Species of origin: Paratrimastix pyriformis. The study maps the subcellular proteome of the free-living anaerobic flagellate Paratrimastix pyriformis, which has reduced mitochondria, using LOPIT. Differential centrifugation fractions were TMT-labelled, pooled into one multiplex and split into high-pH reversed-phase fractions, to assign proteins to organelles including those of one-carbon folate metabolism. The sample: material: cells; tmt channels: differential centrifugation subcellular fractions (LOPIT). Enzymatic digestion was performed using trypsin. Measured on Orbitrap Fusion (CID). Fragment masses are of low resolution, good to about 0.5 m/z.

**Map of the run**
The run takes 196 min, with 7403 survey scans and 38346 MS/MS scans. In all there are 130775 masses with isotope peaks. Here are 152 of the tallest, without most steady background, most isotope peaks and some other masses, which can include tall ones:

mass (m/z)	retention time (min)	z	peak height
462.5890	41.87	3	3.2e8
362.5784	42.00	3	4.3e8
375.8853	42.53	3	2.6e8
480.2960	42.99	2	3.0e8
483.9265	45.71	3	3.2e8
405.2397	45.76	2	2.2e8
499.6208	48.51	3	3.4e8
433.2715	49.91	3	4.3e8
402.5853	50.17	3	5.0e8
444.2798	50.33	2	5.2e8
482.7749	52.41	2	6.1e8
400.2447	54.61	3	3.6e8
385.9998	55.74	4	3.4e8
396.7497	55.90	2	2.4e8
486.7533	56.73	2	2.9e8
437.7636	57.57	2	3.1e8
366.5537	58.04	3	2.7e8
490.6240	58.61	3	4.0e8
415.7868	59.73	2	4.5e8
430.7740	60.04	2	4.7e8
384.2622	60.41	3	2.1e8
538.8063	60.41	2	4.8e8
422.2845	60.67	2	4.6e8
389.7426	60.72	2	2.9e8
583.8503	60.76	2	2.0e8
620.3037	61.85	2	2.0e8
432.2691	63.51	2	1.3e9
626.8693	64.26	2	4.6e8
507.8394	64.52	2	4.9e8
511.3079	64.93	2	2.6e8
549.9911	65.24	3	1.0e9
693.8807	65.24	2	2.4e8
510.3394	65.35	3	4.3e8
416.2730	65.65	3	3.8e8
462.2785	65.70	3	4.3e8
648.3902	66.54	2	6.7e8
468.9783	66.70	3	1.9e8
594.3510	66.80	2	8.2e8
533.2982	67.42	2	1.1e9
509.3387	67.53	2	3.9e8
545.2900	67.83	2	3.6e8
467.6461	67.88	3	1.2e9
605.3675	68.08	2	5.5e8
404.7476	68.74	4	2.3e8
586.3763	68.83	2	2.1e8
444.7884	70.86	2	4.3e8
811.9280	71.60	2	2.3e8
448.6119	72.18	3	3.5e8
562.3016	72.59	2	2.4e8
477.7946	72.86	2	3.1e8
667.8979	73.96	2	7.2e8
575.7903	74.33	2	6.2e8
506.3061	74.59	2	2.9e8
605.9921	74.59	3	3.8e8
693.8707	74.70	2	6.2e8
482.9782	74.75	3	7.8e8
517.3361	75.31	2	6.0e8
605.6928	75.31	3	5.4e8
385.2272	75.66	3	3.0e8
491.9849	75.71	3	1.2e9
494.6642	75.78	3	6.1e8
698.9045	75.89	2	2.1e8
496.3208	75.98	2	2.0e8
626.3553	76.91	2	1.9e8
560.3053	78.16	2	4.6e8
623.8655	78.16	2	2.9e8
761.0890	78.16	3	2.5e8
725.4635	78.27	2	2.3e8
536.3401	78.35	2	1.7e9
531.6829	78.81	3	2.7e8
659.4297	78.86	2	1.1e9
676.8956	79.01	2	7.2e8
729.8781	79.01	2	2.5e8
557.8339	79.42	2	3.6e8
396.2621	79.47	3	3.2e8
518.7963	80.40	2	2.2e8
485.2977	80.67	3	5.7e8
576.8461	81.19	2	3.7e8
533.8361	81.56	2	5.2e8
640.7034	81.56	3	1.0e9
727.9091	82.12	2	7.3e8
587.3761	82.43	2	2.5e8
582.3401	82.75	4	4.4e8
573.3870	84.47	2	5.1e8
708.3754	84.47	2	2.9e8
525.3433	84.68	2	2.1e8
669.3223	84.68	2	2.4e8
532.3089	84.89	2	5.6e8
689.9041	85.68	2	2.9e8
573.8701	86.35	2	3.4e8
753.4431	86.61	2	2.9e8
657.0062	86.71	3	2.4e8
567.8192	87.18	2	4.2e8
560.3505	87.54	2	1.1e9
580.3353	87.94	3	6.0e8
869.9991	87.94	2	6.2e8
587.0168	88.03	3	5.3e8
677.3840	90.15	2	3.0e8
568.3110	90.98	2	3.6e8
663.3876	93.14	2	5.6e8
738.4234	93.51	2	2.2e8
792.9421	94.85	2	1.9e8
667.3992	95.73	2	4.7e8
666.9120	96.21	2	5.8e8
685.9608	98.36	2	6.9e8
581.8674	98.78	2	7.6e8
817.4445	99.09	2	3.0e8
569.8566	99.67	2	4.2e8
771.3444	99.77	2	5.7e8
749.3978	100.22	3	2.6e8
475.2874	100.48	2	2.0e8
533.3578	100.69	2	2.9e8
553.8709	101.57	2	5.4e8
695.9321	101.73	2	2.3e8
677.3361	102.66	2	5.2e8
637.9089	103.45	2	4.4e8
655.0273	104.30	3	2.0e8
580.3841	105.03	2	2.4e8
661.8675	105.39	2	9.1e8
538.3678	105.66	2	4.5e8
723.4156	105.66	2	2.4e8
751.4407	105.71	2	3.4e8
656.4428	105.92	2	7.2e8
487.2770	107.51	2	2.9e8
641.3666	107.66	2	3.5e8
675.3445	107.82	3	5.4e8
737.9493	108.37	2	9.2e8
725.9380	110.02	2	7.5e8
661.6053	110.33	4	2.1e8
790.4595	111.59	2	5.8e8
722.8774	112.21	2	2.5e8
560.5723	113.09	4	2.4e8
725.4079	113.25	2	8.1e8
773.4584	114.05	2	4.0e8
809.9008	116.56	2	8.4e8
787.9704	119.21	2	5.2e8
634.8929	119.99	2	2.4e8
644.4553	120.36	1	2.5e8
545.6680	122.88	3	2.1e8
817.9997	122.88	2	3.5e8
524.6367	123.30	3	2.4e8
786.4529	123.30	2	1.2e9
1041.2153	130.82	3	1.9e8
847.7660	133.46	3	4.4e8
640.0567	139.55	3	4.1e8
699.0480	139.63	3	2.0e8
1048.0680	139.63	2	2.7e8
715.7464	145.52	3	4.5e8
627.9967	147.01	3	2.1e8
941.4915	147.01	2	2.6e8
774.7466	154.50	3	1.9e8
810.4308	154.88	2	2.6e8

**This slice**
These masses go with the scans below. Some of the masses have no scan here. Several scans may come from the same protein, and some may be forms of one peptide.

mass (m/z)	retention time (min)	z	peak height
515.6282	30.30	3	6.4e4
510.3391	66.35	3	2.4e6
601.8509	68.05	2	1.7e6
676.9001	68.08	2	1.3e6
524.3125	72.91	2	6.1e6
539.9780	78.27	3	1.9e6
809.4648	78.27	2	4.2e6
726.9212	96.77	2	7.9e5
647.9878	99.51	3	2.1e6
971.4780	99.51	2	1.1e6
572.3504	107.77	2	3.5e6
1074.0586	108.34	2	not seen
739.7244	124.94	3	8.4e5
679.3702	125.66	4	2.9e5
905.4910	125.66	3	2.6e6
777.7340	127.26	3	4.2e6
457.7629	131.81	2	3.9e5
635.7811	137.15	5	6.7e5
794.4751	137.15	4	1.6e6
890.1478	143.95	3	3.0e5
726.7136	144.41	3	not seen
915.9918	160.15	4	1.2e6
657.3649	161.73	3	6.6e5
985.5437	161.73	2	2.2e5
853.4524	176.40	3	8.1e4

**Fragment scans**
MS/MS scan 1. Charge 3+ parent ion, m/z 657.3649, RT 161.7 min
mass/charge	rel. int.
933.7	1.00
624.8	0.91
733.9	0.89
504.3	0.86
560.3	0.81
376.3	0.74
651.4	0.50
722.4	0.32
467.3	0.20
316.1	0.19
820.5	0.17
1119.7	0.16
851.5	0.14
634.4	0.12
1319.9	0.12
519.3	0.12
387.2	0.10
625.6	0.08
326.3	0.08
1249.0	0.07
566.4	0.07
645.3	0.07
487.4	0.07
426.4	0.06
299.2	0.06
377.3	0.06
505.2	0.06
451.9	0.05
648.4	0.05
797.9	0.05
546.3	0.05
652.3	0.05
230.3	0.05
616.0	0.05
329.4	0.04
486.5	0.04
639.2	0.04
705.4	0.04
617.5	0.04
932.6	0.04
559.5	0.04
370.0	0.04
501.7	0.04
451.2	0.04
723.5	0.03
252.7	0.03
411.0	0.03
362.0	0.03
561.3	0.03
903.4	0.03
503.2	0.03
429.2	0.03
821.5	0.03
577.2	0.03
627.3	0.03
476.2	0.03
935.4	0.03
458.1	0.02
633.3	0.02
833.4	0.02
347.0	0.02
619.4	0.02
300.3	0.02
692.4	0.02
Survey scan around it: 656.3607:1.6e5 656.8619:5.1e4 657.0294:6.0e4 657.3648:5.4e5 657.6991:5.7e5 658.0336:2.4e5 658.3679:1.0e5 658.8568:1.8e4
Proposed peptide: [TMT6plex]-VTFDQLWEAFQK[TMT6plex] (confident)
Source protein: Uncharacterized protein (PAPYR_2015, A0ABQ8UTP7)
Labelled peaks: 252.7: y2(2+); 326.3: y3(2+); 329.4: b1; 362.0: y4(2+); 376.3: y1; 377.3: y1 iso1; 426.4: y5(2+); 467.3: b6(2+); 487.4: y2-NH3; 504.3: y2; 505.2: y2 iso1; 519.3: y6(2+); 559.5: b3-H2O; 560.3: b7(2+); 624.8: b8(2+); 634.4: y3-NH3; 651.4: y3; 652.3: y3 iso1; 692.4: b4; 722.4: y4; 723.5: y4 iso1; 733.9: b10(2+); 820.5: b5; 833.4: y5-H2O; 851.5: y5; 933.7: b6; 1119.7: b7; 1319.9: b9

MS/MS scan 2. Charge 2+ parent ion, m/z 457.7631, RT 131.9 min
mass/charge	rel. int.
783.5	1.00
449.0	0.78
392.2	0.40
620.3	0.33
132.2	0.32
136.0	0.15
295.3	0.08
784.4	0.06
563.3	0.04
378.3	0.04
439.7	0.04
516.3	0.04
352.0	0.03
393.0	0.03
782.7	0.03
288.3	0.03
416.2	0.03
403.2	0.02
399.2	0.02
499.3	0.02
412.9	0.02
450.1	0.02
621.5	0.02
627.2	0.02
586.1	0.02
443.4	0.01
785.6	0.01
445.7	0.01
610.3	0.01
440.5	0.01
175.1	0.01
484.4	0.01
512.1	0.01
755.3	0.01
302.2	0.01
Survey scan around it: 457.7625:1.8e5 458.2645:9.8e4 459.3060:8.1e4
Proposed peptide: unassigned

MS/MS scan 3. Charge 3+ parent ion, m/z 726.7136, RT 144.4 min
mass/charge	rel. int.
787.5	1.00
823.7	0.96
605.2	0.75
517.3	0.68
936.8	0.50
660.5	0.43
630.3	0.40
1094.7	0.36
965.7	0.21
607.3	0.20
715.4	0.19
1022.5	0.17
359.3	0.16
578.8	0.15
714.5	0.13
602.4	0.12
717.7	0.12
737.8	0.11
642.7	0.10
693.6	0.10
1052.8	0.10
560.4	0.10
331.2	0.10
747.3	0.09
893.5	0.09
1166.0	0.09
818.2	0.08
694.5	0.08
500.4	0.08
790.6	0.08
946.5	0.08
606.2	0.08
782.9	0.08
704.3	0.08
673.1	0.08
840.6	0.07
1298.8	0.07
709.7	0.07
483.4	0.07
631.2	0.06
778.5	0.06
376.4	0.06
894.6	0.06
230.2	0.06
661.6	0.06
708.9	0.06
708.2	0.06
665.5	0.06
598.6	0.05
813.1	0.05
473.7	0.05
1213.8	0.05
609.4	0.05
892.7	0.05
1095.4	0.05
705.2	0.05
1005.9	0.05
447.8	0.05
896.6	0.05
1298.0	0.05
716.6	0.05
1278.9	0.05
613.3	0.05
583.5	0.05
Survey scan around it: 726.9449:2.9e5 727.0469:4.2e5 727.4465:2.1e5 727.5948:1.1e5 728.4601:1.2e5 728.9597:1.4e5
Proposed peptide: [TMT6plex]-LGAFEFAGPLQNVPDSMR (probable)
Source protein: SCY1 protein kinase (PAPYR_95, A0ABQ8UYN6)
Labelled peaks: 473.7: y8(2+); 560.4: b9(2+); 578.8: y10(2+); 605.2: y5; 606.2: y5 iso1; 607.3: y11(2+); 642.7: y12(2+); 704.3: y6; 737.8: b12(2+); 747.3: b5; 778.5: b13-H2O(2+); 787.5: b13(2+); 818.2: y7; 893.5: b15(2+); 936.8: b16(2+); 946.5: y8; 965.7: b7; 1022.5: b8

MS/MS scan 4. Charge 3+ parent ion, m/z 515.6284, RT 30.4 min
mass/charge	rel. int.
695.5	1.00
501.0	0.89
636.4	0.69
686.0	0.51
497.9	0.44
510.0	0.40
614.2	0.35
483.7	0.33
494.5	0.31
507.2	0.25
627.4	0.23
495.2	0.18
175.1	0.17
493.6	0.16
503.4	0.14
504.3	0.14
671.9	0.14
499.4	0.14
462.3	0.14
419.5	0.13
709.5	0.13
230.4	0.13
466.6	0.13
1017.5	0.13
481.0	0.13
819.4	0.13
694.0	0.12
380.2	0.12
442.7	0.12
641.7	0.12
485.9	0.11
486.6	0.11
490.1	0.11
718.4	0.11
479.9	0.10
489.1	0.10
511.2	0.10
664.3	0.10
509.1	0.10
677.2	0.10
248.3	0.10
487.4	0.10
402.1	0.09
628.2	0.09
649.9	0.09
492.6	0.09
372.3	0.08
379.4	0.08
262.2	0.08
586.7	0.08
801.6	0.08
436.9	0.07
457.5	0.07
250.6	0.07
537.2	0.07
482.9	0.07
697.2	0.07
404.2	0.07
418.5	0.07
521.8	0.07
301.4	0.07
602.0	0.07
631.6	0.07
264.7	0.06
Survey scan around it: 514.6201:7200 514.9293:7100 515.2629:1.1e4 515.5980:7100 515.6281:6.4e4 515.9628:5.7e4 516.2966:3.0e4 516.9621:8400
Proposed peptide: [TMT6plex]-AARPTTSQQTVR (probable)
Source protein: Uncharacterized protein (PAPYR_5364, A0ABQ8UMA5)
Labelled peaks: 175.1: y1; 264.7: b3(2+); 301.4: b1; 372.3: b2; 503.4: y4; 521.8: b8(2+); 627.4: b10-H2O(2+); 631.6: y5; 636.4: b10(2+); 686.0: b11(2+); 718.4: y6; 801.6: y7-H2O; 819.4: y7; 1017.5: y9

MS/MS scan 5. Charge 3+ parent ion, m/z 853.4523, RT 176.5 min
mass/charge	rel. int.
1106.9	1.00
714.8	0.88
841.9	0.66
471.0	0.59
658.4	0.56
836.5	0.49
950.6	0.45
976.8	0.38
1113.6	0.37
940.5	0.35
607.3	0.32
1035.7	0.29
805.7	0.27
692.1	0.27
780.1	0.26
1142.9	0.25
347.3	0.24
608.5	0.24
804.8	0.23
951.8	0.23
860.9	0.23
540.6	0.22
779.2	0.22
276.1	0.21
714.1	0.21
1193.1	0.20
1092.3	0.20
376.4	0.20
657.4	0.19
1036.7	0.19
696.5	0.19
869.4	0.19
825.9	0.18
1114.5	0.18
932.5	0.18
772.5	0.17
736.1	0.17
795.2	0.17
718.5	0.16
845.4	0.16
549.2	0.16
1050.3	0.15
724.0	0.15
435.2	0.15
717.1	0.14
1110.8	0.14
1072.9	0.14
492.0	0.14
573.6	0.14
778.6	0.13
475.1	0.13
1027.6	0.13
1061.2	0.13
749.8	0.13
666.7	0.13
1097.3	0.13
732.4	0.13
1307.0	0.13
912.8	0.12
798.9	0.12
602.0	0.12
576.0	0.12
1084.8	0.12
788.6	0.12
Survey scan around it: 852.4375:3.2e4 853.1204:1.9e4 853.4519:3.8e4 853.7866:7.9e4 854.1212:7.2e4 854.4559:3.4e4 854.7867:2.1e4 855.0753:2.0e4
Proposed peptide: [TMT6plex]-VAAVDALASSMSLYDVEFLATR (confident)
Source protein: SCY1 protein kinase (PAPYR_95, A0ABQ8UYN6)
Labelled peaks: 276.1: y2; 347.3: y3; 471.0: b8(2+) or b3; 607.3: y5; 657.4: y11(2+) or a5; 666.7: b12(2+); 804.8: b14(2+); 836.5: y15-H2O(2+); 845.4: y15(2+); 869.4: b7; 932.5: y8-H2O; 940.5: b8; 950.6: y8; 951.8: y8 iso1; 976.8: b17(2+); 1027.6: b9; 1050.3: b18(2+); 1106.9: b19(2+); 1113.6: y9

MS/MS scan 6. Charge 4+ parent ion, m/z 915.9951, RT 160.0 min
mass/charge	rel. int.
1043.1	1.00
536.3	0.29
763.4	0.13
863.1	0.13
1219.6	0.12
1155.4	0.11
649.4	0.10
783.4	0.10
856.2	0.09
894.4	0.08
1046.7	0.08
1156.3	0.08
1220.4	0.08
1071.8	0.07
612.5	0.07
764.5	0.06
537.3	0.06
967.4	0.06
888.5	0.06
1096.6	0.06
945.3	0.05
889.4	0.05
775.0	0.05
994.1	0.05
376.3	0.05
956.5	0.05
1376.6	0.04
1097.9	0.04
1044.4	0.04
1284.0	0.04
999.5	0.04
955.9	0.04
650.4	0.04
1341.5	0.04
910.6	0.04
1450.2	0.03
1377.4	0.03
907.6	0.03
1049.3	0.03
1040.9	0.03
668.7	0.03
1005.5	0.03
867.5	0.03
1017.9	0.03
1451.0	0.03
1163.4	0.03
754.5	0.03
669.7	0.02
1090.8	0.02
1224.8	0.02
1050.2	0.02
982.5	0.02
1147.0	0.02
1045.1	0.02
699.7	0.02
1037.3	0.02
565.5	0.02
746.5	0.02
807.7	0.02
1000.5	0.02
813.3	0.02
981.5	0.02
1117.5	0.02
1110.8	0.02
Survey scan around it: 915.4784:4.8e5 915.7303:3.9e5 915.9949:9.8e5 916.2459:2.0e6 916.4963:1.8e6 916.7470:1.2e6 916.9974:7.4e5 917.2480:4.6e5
Proposed peptide: [TMT6plex]-QILLGIQDLLNNPNLHDPAQQDAFNLC[Carbamidomethyl]K[TMT6plex] (confident)
Source protein: SUMO-conjugating enzyme UBC9-B (PAPYR_1927, A0ABQ8USH7)
Labelled peaks: 376.3: y1; 536.3: y2; 537.3: y2 iso1; 649.4: y3; 650.4: y3 iso1; 754.5: b5; 763.4: y4; 764.5: y4 iso1; 783.4: b12(2+); 888.5: b14(2+); 910.6: y5; 981.5: y6; 1096.6: y7; 1155.4: b19(2+); 1219.6: y19(2+); 1224.8: y8

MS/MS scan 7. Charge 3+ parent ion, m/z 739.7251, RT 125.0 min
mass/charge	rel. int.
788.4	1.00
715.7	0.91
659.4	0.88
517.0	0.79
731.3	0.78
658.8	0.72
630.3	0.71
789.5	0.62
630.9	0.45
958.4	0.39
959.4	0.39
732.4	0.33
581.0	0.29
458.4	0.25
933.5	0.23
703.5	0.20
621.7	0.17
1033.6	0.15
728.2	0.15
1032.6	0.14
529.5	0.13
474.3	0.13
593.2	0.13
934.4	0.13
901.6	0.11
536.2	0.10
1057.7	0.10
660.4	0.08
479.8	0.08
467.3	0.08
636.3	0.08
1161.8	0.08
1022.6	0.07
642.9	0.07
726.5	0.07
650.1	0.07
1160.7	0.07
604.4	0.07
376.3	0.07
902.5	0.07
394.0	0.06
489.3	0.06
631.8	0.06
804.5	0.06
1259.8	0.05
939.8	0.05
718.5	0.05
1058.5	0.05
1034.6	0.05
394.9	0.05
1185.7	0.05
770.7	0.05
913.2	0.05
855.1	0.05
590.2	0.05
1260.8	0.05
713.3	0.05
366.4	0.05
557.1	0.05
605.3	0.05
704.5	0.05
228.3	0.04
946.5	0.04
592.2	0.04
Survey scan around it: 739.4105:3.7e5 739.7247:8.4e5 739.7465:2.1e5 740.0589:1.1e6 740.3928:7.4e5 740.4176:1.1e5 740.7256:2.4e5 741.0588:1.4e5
Proposed peptide: [TMT6plex]-MGSVVTEVQVGLGPC[Carbamidomethyl]GELR (confident)
Source protein: Beta-amylase (PAPYR_7290, A0ABQ8UFY0)
Labelled peaks: 366.4: y6(2+); 467.3: b7(2+); 474.3: y4; 479.8: y9(2+); 517.0: b8(2+); 529.5: y10(2+); 581.0: b9(2+); 593.2: y11(2+); 604.4: b4; 630.3: b10(2+); 642.9: y12(2+); 650.1: b11-H2O(2+); 658.8: b11(2+); 703.5: b5; 704.5: b5 iso1; 713.3: y6-H2O; 715.7: b12(2+); 731.3: y6; 732.4: y6 iso1; 788.4: y7; 789.5: y7 iso1; 804.5: b6; 901.6: y8; 902.5: y8 iso1; 933.5: b7; 934.4: b7 iso1; 958.4: y9; 1032.6: b8; 1057.7: y10; 1058.5: y10 iso1; 1160.7: b9; 1185.7: y11; 1259.8: b10; 1260.8: b10 iso1

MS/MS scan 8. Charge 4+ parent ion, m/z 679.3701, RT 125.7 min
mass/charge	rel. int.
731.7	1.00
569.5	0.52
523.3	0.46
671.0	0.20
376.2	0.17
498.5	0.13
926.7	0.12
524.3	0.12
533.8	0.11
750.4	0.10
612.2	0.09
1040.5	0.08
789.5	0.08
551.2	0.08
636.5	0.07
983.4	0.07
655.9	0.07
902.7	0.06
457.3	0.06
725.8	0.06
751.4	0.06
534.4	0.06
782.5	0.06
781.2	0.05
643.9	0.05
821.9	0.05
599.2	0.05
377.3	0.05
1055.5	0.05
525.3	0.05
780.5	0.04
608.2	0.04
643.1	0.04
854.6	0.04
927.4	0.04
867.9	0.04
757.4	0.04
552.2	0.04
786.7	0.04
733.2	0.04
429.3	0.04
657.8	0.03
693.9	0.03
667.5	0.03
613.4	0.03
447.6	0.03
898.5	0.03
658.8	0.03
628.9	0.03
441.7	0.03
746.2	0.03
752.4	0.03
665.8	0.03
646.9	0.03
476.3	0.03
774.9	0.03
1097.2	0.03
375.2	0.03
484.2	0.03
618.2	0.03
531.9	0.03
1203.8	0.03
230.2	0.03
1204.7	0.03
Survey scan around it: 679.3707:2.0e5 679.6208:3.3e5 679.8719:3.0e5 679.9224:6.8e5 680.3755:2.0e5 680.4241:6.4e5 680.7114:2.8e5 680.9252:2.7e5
Proposed peptide: [TMT6plex]-DHPVGFIAAPEQTDSGLNLFK[TMT6plex] (confident)
Source protein: SUMO-conjugating enzyme UBC9-B (PAPYR_1927, A0ABQ8USH7)
Labelled peaks: 376.2: y1; 377.3: y1 iso1; 498.5: b7(2+); 523.3: y2; 524.3: y2 iso1; 533.8: b8(2+); 551.2: a3; 569.5: b9(2+); 612.2: y9(2+); 636.5: y3; 750.4: y4; 751.4: y4 iso1; 789.5: y12(2+); 926.7: b16(2+)

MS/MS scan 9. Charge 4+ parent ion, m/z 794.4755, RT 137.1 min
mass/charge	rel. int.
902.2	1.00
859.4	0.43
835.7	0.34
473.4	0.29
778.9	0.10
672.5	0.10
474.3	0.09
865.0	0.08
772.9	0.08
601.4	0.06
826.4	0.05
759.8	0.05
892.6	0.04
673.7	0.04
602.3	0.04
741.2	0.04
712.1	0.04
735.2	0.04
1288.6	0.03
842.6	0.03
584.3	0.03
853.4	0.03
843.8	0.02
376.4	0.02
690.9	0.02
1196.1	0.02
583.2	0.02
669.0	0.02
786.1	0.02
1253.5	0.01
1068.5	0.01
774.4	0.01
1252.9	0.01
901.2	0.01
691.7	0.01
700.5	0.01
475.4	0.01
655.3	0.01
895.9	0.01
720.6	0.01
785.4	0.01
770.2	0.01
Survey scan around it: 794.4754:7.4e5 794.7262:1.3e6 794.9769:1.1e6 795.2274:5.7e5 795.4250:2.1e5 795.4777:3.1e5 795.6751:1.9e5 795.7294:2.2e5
Proposed peptide: [TMT6plex]-EVIELPIK[TMT6plex]HPELFESLGIAQPK[TMT6plex] (confident)
Source protein: 26S proteasome regulatory subunit 8 (PAPYR_6865, A0ABQ8UED2)
Labelled peaks: 376.4: y1; 473.4: y2; 474.3: y2 iso1; 584.3: y3-NH3; 601.4: y3; 672.5: y4; 700.5: b4; 759.8: b9(2+); 778.9: b16(3+); 842.6: y6; 892.6: b6-H2O

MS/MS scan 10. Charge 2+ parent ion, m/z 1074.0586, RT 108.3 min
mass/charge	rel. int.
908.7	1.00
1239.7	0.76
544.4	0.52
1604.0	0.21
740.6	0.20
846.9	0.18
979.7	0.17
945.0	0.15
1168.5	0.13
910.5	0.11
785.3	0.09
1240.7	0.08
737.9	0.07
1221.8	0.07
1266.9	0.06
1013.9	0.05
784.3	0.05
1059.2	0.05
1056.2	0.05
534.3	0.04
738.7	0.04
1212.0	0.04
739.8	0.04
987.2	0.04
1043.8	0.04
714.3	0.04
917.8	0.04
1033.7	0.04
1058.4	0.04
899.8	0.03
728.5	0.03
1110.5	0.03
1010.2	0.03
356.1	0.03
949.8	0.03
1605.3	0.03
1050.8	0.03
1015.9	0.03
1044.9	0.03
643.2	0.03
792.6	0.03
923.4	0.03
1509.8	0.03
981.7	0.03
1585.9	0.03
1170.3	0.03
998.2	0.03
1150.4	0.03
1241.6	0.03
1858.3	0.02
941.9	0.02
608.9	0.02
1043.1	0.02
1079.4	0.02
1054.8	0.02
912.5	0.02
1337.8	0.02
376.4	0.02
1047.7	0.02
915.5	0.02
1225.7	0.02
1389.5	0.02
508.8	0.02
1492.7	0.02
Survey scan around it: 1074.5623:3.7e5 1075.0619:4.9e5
Proposed peptide: [Acetyl]-SEPVPEEATDAAPAPVPAK[TMT6plex] (confident)
Source protein: Uncharacterized protein (PAPYR_2015, A0ABQ8UTP7)
Labelled peaks: 356.1: b3; 376.4: y1; 534.3: b5-H2O; 544.4: y3; 740.6: y5; 792.6: b7-H2O; 846.9: y15(2+); 908.7: y7; 945.0: y17(2+); 979.7: y8; 1033.7: y9-NH3; 1050.8: y9; 1079.4: b10-H2O; 1168.5: b11; 1221.8: b12-H2O; 1239.7: b12; 1240.7: b12 iso1; 1266.9: y11; 1337.8: y12; 1585.9: b16-H2O; 1604.0: b16

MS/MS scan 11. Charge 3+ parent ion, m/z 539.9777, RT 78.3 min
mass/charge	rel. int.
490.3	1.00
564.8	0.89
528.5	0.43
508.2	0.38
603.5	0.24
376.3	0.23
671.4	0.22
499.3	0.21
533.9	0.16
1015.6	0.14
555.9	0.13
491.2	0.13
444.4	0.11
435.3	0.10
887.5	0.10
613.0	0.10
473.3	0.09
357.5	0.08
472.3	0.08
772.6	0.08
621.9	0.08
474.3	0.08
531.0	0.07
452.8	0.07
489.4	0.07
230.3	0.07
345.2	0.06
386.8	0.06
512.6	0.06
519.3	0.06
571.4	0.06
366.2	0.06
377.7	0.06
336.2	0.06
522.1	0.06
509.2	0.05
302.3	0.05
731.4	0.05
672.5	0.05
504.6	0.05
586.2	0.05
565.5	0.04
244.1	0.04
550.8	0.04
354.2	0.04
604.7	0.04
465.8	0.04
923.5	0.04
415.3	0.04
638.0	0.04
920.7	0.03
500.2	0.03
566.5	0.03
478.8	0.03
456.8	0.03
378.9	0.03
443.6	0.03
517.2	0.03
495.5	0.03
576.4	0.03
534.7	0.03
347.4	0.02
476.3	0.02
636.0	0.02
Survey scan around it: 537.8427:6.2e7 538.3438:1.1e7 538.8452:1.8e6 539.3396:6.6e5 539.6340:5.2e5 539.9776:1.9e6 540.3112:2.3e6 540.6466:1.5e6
Proposed peptide: [TMT6plex]-LEAQTDQLNK[TMT6plex] (confident)
Source protein: 26S proteasome regulatory subunit 8 (PAPYR_6865, A0ABQ8UED2)
Labelled peaks: 302.3: y3(2+); 376.3: y1; 386.8: b5(2+); 435.3: b6-H2O(2+); 444.4: a2 or b6(2+); 472.3: b2; 473.3: y2-NH3; 490.3: y2; 491.2: y2 iso1; 499.3: b7-H2O(2+); 508.2: b7(2+); 555.9: b8-H2O(2+); 564.8: b8(2+); 603.5: y3; 613.0: b9-H2O(2+); 621.9: b9(2+); 671.4: b4; 672.5: b4 iso1; 731.4: y4; 772.6: b5; 887.5: b6; 1015.6: b7

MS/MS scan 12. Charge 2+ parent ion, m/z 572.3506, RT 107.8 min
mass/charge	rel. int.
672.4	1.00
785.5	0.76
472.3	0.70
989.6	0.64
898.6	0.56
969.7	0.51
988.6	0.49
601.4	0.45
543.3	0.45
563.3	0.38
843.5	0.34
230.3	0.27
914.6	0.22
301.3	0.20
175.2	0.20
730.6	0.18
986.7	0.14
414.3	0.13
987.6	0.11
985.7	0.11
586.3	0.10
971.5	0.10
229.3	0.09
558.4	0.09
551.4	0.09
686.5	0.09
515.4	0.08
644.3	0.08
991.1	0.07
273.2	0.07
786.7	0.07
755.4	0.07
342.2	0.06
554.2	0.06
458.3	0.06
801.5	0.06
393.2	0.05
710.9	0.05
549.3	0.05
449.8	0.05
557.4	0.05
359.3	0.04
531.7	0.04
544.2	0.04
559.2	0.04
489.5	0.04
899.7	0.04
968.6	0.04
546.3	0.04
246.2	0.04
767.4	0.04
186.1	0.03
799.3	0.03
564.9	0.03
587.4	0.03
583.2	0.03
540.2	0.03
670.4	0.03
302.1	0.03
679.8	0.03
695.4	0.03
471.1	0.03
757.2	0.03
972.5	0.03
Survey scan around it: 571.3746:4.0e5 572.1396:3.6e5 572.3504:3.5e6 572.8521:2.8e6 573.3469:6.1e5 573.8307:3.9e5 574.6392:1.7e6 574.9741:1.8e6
Proposed peptide: [TMT6plex]-LEAEIAIR (unlikely); else [TMT6plex]-LEAEIIAR (unlikely); else [TMT6plex]-LEELLAAR (unlikely)
Source protein: histidine kinase (PAPYR_689, A0ABQ8UYN7), if the peptide is right
Labelled peaks under the best match: 175.2: y1; 301.3: y5(2+); 342.2: y3-NH3; 359.3: y3; 472.3: y4 or b2; 515.4: a3; 543.3: b3; 544.2: b3 iso1; 563.3: precursor-H2O(2+); 601.4: y5; 672.4: y6; 785.5: b5; 786.7: b5 iso1; 801.5: y7; 969.7: b7

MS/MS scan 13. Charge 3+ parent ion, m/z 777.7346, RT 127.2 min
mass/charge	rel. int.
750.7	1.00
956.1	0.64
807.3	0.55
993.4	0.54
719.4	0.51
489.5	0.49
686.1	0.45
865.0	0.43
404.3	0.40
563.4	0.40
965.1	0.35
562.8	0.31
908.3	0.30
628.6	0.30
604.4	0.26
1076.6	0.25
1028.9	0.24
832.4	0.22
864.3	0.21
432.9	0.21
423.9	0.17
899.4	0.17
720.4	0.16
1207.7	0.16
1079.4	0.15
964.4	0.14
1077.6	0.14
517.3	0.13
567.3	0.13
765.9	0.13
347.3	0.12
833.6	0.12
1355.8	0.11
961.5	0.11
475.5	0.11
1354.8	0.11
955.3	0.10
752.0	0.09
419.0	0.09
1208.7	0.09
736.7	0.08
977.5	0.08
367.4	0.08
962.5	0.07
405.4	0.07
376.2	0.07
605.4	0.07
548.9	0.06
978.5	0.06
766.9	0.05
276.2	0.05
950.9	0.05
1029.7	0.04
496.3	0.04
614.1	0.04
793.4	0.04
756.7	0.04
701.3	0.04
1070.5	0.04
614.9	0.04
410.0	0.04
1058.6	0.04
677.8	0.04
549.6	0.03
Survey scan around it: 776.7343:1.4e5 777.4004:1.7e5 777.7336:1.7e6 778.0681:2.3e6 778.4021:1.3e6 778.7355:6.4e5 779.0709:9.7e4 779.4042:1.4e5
Proposed peptide: [TMT6plex]-EHAPSIIFMDEIDSIGATR (confident)
Source protein: 26S proteasome regulatory subunit 8 (PAPYR_6865, A0ABQ8UED2)
Labelled peaks: 276.2: y2; 347.3: y3; 376.2: b5(2+); 404.3: y4; 405.4: y4 iso1; 432.9: b6(2+); 489.5: b7(2+); 496.3: b2; 517.3: y5; 562.8: b8(2+); 567.3: b3; 604.4: y6; 605.4: y6 iso1; 628.6: b9(2+); 677.8: y12(2+); 686.1: b10(2+); 719.4: y7; 720.4: y7 iso1; 750.7: b11(2+); 807.3: b12(2+); 832.4: y8; 833.6: y8 iso1; 864.3: b13(2+) or b6; 908.3: b14(2+); 961.5: y9; 962.5: y9 iso1; 964.4: b15(2+); 977.5: b7; 978.5: b7 iso1; 993.4: b16(2+); 1028.9: b17(2+); 1058.6: y10-H2O; 1076.6: y10; 1077.6: y10 iso1; 1079.4: b18(2+); 1354.8: y12; 1355.8: y12 iso1

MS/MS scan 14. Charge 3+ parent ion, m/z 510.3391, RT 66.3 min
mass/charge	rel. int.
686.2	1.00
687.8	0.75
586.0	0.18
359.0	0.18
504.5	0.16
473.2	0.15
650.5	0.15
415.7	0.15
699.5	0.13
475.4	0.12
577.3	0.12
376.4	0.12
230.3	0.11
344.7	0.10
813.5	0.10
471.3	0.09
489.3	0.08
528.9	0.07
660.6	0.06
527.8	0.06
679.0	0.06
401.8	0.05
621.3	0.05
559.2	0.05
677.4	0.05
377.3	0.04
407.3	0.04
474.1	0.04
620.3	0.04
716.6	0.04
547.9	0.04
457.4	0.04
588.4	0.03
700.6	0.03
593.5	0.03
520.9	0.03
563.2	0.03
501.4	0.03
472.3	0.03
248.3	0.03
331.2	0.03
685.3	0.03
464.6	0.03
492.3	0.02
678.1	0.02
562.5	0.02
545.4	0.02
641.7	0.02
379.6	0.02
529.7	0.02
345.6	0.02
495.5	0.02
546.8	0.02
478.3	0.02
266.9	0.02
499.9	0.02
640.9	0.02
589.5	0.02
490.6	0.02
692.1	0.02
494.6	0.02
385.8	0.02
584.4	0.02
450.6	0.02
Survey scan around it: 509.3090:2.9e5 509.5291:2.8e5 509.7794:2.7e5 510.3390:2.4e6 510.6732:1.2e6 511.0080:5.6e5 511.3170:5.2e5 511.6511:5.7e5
Proposed peptide: [TMT6plex]-NEK[TMT6plex]PILK[TMT6plex] (probable)
Source protein: 60S ribosomal protein L8-3 (PAPYR_2809, A0ABQ8UP62)
Labelled peaks: 376.4: y1; 377.3: y1 iso1; 415.7: b3(2+); 471.3: y2-H2O; 472.3: y2-H2O iso1; 473.2: b2; 474.1: b2 iso1; 489.3: y2; 504.5: precursor-H2O(3+); 528.9: y5(2+); 577.3: b6(2+); 593.5: y6(2+); 699.5: y4; 700.6: y4 iso1; 813.5: b3-NH3

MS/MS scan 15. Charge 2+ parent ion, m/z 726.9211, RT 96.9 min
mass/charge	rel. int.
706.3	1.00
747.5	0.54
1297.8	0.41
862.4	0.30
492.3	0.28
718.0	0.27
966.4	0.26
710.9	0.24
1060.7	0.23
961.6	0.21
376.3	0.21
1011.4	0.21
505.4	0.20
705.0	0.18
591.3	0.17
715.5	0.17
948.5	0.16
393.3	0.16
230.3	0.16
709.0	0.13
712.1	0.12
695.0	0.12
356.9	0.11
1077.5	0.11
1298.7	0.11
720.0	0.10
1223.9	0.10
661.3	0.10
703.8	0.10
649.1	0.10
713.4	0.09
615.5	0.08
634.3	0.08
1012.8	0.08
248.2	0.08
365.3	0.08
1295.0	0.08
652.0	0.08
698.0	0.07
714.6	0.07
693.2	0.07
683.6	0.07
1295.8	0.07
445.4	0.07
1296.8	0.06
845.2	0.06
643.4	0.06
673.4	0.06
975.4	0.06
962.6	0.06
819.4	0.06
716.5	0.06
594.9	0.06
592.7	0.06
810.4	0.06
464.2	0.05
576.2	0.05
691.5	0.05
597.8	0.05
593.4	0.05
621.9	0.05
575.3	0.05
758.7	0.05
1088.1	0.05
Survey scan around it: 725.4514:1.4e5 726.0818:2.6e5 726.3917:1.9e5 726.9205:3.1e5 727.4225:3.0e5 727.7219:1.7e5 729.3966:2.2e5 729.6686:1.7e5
Proposed peptide: [TMT6plex]-YVVDIEEK[TMT6plex] (confident)
Source protein: 26S proteasome regulatory subunit 8 (PAPYR_6865, A0ABQ8UED2)
Labelled peaks: 365.3: a1; 376.3: y1; 393.3: b1; 464.2: a2; 492.3: b2; 505.4: y2; 591.3: b3; 634.3: y3; 706.3: b4; 718.0: precursor-H2O(2+); 747.5: y4; 819.4: b5; 862.4: y5; 948.5: b6; 961.6: y6; 962.6: y6 iso1; 1060.7: y7; 1077.5: b7

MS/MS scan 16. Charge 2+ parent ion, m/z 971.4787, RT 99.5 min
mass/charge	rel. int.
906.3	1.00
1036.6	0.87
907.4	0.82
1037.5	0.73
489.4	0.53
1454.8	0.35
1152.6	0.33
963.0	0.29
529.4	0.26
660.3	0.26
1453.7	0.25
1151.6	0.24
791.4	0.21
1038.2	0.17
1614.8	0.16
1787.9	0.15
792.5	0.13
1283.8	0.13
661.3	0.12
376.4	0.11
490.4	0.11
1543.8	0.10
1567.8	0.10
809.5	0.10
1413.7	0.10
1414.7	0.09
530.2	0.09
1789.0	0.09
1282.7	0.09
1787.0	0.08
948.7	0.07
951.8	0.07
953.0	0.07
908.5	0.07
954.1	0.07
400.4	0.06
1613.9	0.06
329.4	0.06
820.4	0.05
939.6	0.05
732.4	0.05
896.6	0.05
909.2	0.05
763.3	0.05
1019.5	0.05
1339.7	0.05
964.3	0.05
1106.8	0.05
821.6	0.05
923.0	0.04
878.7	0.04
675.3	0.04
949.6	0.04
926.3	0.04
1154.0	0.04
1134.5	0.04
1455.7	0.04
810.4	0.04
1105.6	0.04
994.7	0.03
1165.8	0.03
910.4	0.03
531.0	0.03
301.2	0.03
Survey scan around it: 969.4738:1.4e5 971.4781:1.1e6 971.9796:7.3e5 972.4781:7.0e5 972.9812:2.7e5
Proposed peptide: [TMT6plex]-VAEMMN[Deamidated]GC[Carbamidomethyl]SGADLK[TMT6plex] (confident)
Source protein: 26S proteasome regulatory subunit 8 (PAPYR_6865, A0ABQ8UED2)
Labelled peaks: 301.2: a1; 329.4: b1; 376.4: y1; 400.4: b2; 489.4: y2; 490.4: y2 iso1; 529.4: b3; 530.2: b3 iso1; 660.3: b4; 661.3: b4 iso1; 732.4: y5; 791.4: b5; 792.5: b5 iso1; 906.3: b6; 1019.5: y8-NH3; 1036.6: y8; 1037.5: y8 iso1; 1105.6: b8-H2O; 1134.5: y9-NH3; 1151.6: y9; 1282.7: y10; 1413.7: y11; 1414.7: y11 iso1; 1453.7: b12; 1613.9: y13

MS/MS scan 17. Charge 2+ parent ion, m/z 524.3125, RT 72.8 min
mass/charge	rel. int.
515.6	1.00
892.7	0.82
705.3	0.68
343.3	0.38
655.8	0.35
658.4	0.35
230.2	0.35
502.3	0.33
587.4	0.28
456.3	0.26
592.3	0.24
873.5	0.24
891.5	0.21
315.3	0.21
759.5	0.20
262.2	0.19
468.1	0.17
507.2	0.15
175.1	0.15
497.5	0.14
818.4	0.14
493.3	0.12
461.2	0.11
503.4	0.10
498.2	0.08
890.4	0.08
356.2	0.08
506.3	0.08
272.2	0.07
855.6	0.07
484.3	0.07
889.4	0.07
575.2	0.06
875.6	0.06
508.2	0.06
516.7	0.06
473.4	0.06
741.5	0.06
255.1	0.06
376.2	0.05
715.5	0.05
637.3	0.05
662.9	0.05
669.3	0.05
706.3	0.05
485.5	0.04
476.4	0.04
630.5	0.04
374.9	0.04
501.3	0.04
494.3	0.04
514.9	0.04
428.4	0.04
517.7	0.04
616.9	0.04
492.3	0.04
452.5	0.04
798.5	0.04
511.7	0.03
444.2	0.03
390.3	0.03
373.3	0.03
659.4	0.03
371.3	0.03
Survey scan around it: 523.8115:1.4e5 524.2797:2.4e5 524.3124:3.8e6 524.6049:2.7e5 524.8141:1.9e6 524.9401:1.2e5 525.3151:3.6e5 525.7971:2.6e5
Proposed peptide: [TMT6plex]-ILMATNR (confident)
Source protein: 26S proteasome regulatory subunit 8 (PAPYR_6865, A0ABQ8UED2)
Labelled peaks: 175.1: y1; 272.2: y2-NH3; 315.3: a1; 343.3: b1; 373.3: y3-NH3; 390.3: y3; 428.4: a2; 444.2: y4-NH3; 456.3: b2; 461.2: y4; 515.6: precursor-H2O(2+); 575.2: y5-NH3; 587.4: b3; 592.3: y5; 658.4: b4; 659.4: b4 iso1; 705.3: y6; 706.3: y6 iso1; 741.5: b5-H2O; 759.5: b5; 873.5: b6

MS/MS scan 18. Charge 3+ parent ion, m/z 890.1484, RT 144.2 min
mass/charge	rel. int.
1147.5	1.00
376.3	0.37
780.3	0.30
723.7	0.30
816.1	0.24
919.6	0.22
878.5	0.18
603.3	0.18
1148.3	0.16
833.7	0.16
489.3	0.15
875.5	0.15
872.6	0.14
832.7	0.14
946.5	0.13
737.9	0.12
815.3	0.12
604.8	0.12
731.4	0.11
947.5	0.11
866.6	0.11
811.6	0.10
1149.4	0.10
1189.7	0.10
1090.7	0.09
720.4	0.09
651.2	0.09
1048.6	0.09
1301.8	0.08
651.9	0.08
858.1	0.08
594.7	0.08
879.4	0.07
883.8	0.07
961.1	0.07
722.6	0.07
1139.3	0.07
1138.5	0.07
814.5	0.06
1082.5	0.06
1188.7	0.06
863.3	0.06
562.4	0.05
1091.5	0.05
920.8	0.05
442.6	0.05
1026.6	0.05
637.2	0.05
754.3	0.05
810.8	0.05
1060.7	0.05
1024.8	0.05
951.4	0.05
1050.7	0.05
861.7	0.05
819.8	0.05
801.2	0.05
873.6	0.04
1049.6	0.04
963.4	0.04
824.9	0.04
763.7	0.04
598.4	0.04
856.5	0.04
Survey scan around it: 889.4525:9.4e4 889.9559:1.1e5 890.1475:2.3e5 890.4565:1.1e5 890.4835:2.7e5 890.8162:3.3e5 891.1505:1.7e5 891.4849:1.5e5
Proposed peptide: [TMT6plex]-TM[Oxidation]LELLNQLDGFESTQNIK[TMT6plex] (confident)
Source protein: 26S proteasome regulatory subunit 8 (PAPYR_6865, A0ABQ8UED2)
Labelled peaks: 376.3: y1; 489.3: y2; 598.4: y8(2+); 603.3: y3; 651.2: b9(2+); 720.4: b4; 731.4: y4; 737.9: b11(2+); 814.5: y5-H2O; 832.7: y5; 833.7: b5; 866.6: b13-H2O(2+); 875.5: b13(2+); 919.6: y6; 920.8: y6 iso1; 946.5: b6; 1048.6: y7; 1049.6: y7 iso1; 1060.7: b7; 1090.7: b17(2+); 1147.5: b18(2+); 1188.7: b8; 1301.8: b9

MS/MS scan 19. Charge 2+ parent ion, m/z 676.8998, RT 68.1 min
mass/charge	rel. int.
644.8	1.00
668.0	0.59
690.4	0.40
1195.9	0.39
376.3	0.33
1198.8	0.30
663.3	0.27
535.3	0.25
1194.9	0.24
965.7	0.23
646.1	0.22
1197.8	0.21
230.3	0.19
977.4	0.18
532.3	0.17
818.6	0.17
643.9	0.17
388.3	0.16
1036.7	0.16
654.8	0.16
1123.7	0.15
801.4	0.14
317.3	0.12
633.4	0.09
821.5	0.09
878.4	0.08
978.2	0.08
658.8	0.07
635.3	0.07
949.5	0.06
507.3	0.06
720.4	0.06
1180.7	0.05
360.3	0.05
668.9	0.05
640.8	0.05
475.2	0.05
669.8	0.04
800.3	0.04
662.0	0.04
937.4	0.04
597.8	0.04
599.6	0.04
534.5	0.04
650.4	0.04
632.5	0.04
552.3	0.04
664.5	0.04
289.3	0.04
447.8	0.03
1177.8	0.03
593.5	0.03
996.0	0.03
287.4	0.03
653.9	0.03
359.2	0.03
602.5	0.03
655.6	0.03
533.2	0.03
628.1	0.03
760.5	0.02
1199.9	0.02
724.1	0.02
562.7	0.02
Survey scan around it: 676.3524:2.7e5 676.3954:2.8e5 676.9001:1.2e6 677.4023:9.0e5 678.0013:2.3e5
Proposed peptide: [TMT6plex]-SAFQGTGVK[TMT6plex] (confident)
Source protein: Beta-amylase (PAPYR_7290, A0ABQ8UFY0)
Labelled peaks: 289.3: a1; 317.3: b1; 359.2: y1-NH3; 360.3: a2; 376.3: y1; 388.3: b2; 475.2: y2; 507.3: a3; 532.3: y3; 533.2: y3 iso1; 535.3: b3; 633.4: y4; 663.3: b4; 664.5: b4 iso1; 668.0: precursor-H2O(2+); 690.4: y5; 720.4: b5; 801.4: y6-NH3; 818.6: y6; 821.5: b6; 878.4: b7; 949.5: a8; 965.7: y7; 977.4: b8; 1036.7: y8

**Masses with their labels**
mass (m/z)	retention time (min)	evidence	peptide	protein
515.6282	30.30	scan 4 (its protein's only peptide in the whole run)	[TMT6plex]-AARPTTSQQTVR	Uncharacterized protein (A0ABQ8UMA5) (rests on one peptide)
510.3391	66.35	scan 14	[TMT6plex]-NEK[TMT6plex]PILK[TMT6plex]	60S ribosomal protein L8-3 (A0ABQ8UP62)
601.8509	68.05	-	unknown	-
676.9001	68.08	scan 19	[TMT6plex]-SAFQGTGVK[TMT6plex]	Beta-amylase (A0ABQ8UFY0)
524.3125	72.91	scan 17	[TMT6plex]-ILMATNR	26S proteasome regulatory subunit 8 (A0ABQ8UED2)
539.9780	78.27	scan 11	[TMT6plex]-LEAQTDQLNK[TMT6plex]	26S proteasome regulatory subunit 8 (A0ABQ8UED2)
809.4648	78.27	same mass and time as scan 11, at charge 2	[TMT6plex]-LEAQTDQLNK[TMT6plex]	26S proteasome regulatory subunit 8 (A0ABQ8UED2)
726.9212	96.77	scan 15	[TMT6plex]-YVVDIEEK[TMT6plex]	26S proteasome regulatory subunit 8 (A0ABQ8UED2)
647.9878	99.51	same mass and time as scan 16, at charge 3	[TMT6plex]-VAEMMN[Deamidated]GC[Carbamidomethyl]SGADLK[TMT6plex]	26S proteasome regulatory subunit 8 (A0ABQ8UED2)
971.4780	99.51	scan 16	[TMT6plex]-VAEMMN[Deamidated]GC[Carbamidomethyl]SGADLK[TMT6plex]	26S proteasome regulatory subunit 8 (A0ABQ8UED2)
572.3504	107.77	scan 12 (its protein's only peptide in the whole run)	[TMT6plex]-LEAEIAIR (only a guess)	histidine kinase (A0ABQ8UYN7), if the peptide is right (rests on one peptide)
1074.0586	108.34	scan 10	[Acetyl]-SEPVPEEATDAAPAPVPAK[TMT6plex]	Uncharacterized protein (A0ABQ8UTP7)
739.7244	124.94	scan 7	[TMT6plex]-MGSVVTEVQVGLGPC[Carbamidomethyl]GELR	Beta-amylase (A0ABQ8UFY0)
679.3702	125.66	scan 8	[TMT6plex]-DHPVGFIAAPEQTDSGLNLFK[TMT6plex]	SUMO-conjugating enzyme UBC9-B (A0ABQ8USH7)
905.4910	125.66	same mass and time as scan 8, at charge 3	[TMT6plex]-DHPVGFIAAPEQTDSGLNLFK[TMT6plex]	SUMO-conjugating enzyme UBC9-B (A0ABQ8USH7)
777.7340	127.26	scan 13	[TMT6plex]-EHAPSIIFMDEIDSIGATR	26S proteasome regulatory subunit 8 (A0ABQ8UED2)
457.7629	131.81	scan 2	unknown	-
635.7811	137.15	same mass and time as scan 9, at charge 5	[TMT6plex]-EVIELPIK[TMT6plex]HPELFESLGIAQPK[TMT6plex]	26S proteasome regulatory subunit 8 (A0ABQ8UED2)
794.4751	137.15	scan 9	[TMT6plex]-EVIELPIK[TMT6plex]HPELFESLGIAQPK[TMT6plex]	26S proteasome regulatory subunit 8 (A0ABQ8UED2)
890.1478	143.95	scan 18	[TMT6plex]-TM[Oxidation]LELLNQLDGFESTQNIK[TMT6plex]	26S proteasome regulatory subunit 8 (A0ABQ8UED2)
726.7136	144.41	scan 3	[TMT6plex]-LGAFEFAGPLQNVPDSMR	SCY1 protein kinase (A0ABQ8UYN6)
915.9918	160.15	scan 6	[TMT6plex]-QILLGIQDLLNNPNLHDPAQQDAFNLC[Carbamidomethyl]K[TMT6plex]	SUMO-conjugating enzyme UBC9-B (A0ABQ8USH7)
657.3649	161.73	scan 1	[TMT6plex]-VTFDQLWEAFQK[TMT6plex]	Uncharacterized protein (A0ABQ8UTP7)
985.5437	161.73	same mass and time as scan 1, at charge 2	[TMT6plex]-VTFDQLWEAFQK[TMT6plex]	Uncharacterized protein (A0ABQ8UTP7)
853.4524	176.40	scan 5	[TMT6plex]-VAAVDALASSMSLYDVEFLATR	SCY1 protein kinase (A0ABQ8UYN6)

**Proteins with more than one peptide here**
- Scans 1 and 10: 2 peptides of Uncharacterized protein (PAPYR_2015, A0ABQ8UTP7). These scans cover residues 2-20 and 320-331 of its 424 residues.
- Scans 3 and 5: 2 peptides of SCY1 protein kinase (PAPYR_95, A0ABQ8UYN6). These scans cover residues 91-108 and 447-468 of its 978 residues.
- Scans 6 and 8: 2 peptides of SUMO-conjugating enzyme UBC9-B (PAPYR_1927, A0ABQ8USH7). These scans cover residues 19-39 and 110-137 of its 157 residues.
- Scans 7 and 19: 2 peptides of Beta-amylase (PAPYR_7290, A0ABQ8UFY0). These scans cover residues 171-189 and 285-293 of its 438 residues.
- Scans 9, 11, 13, 15, 16, 17 and 18: 7 peptides of 26S proteasome regulatory subunit 8 (PAPYR_6865, A0ABQ8UED2). These scans cover residues 26-35, 76-83, 144-165, 221-239, 253-278 and 328-341 of its 387 residues.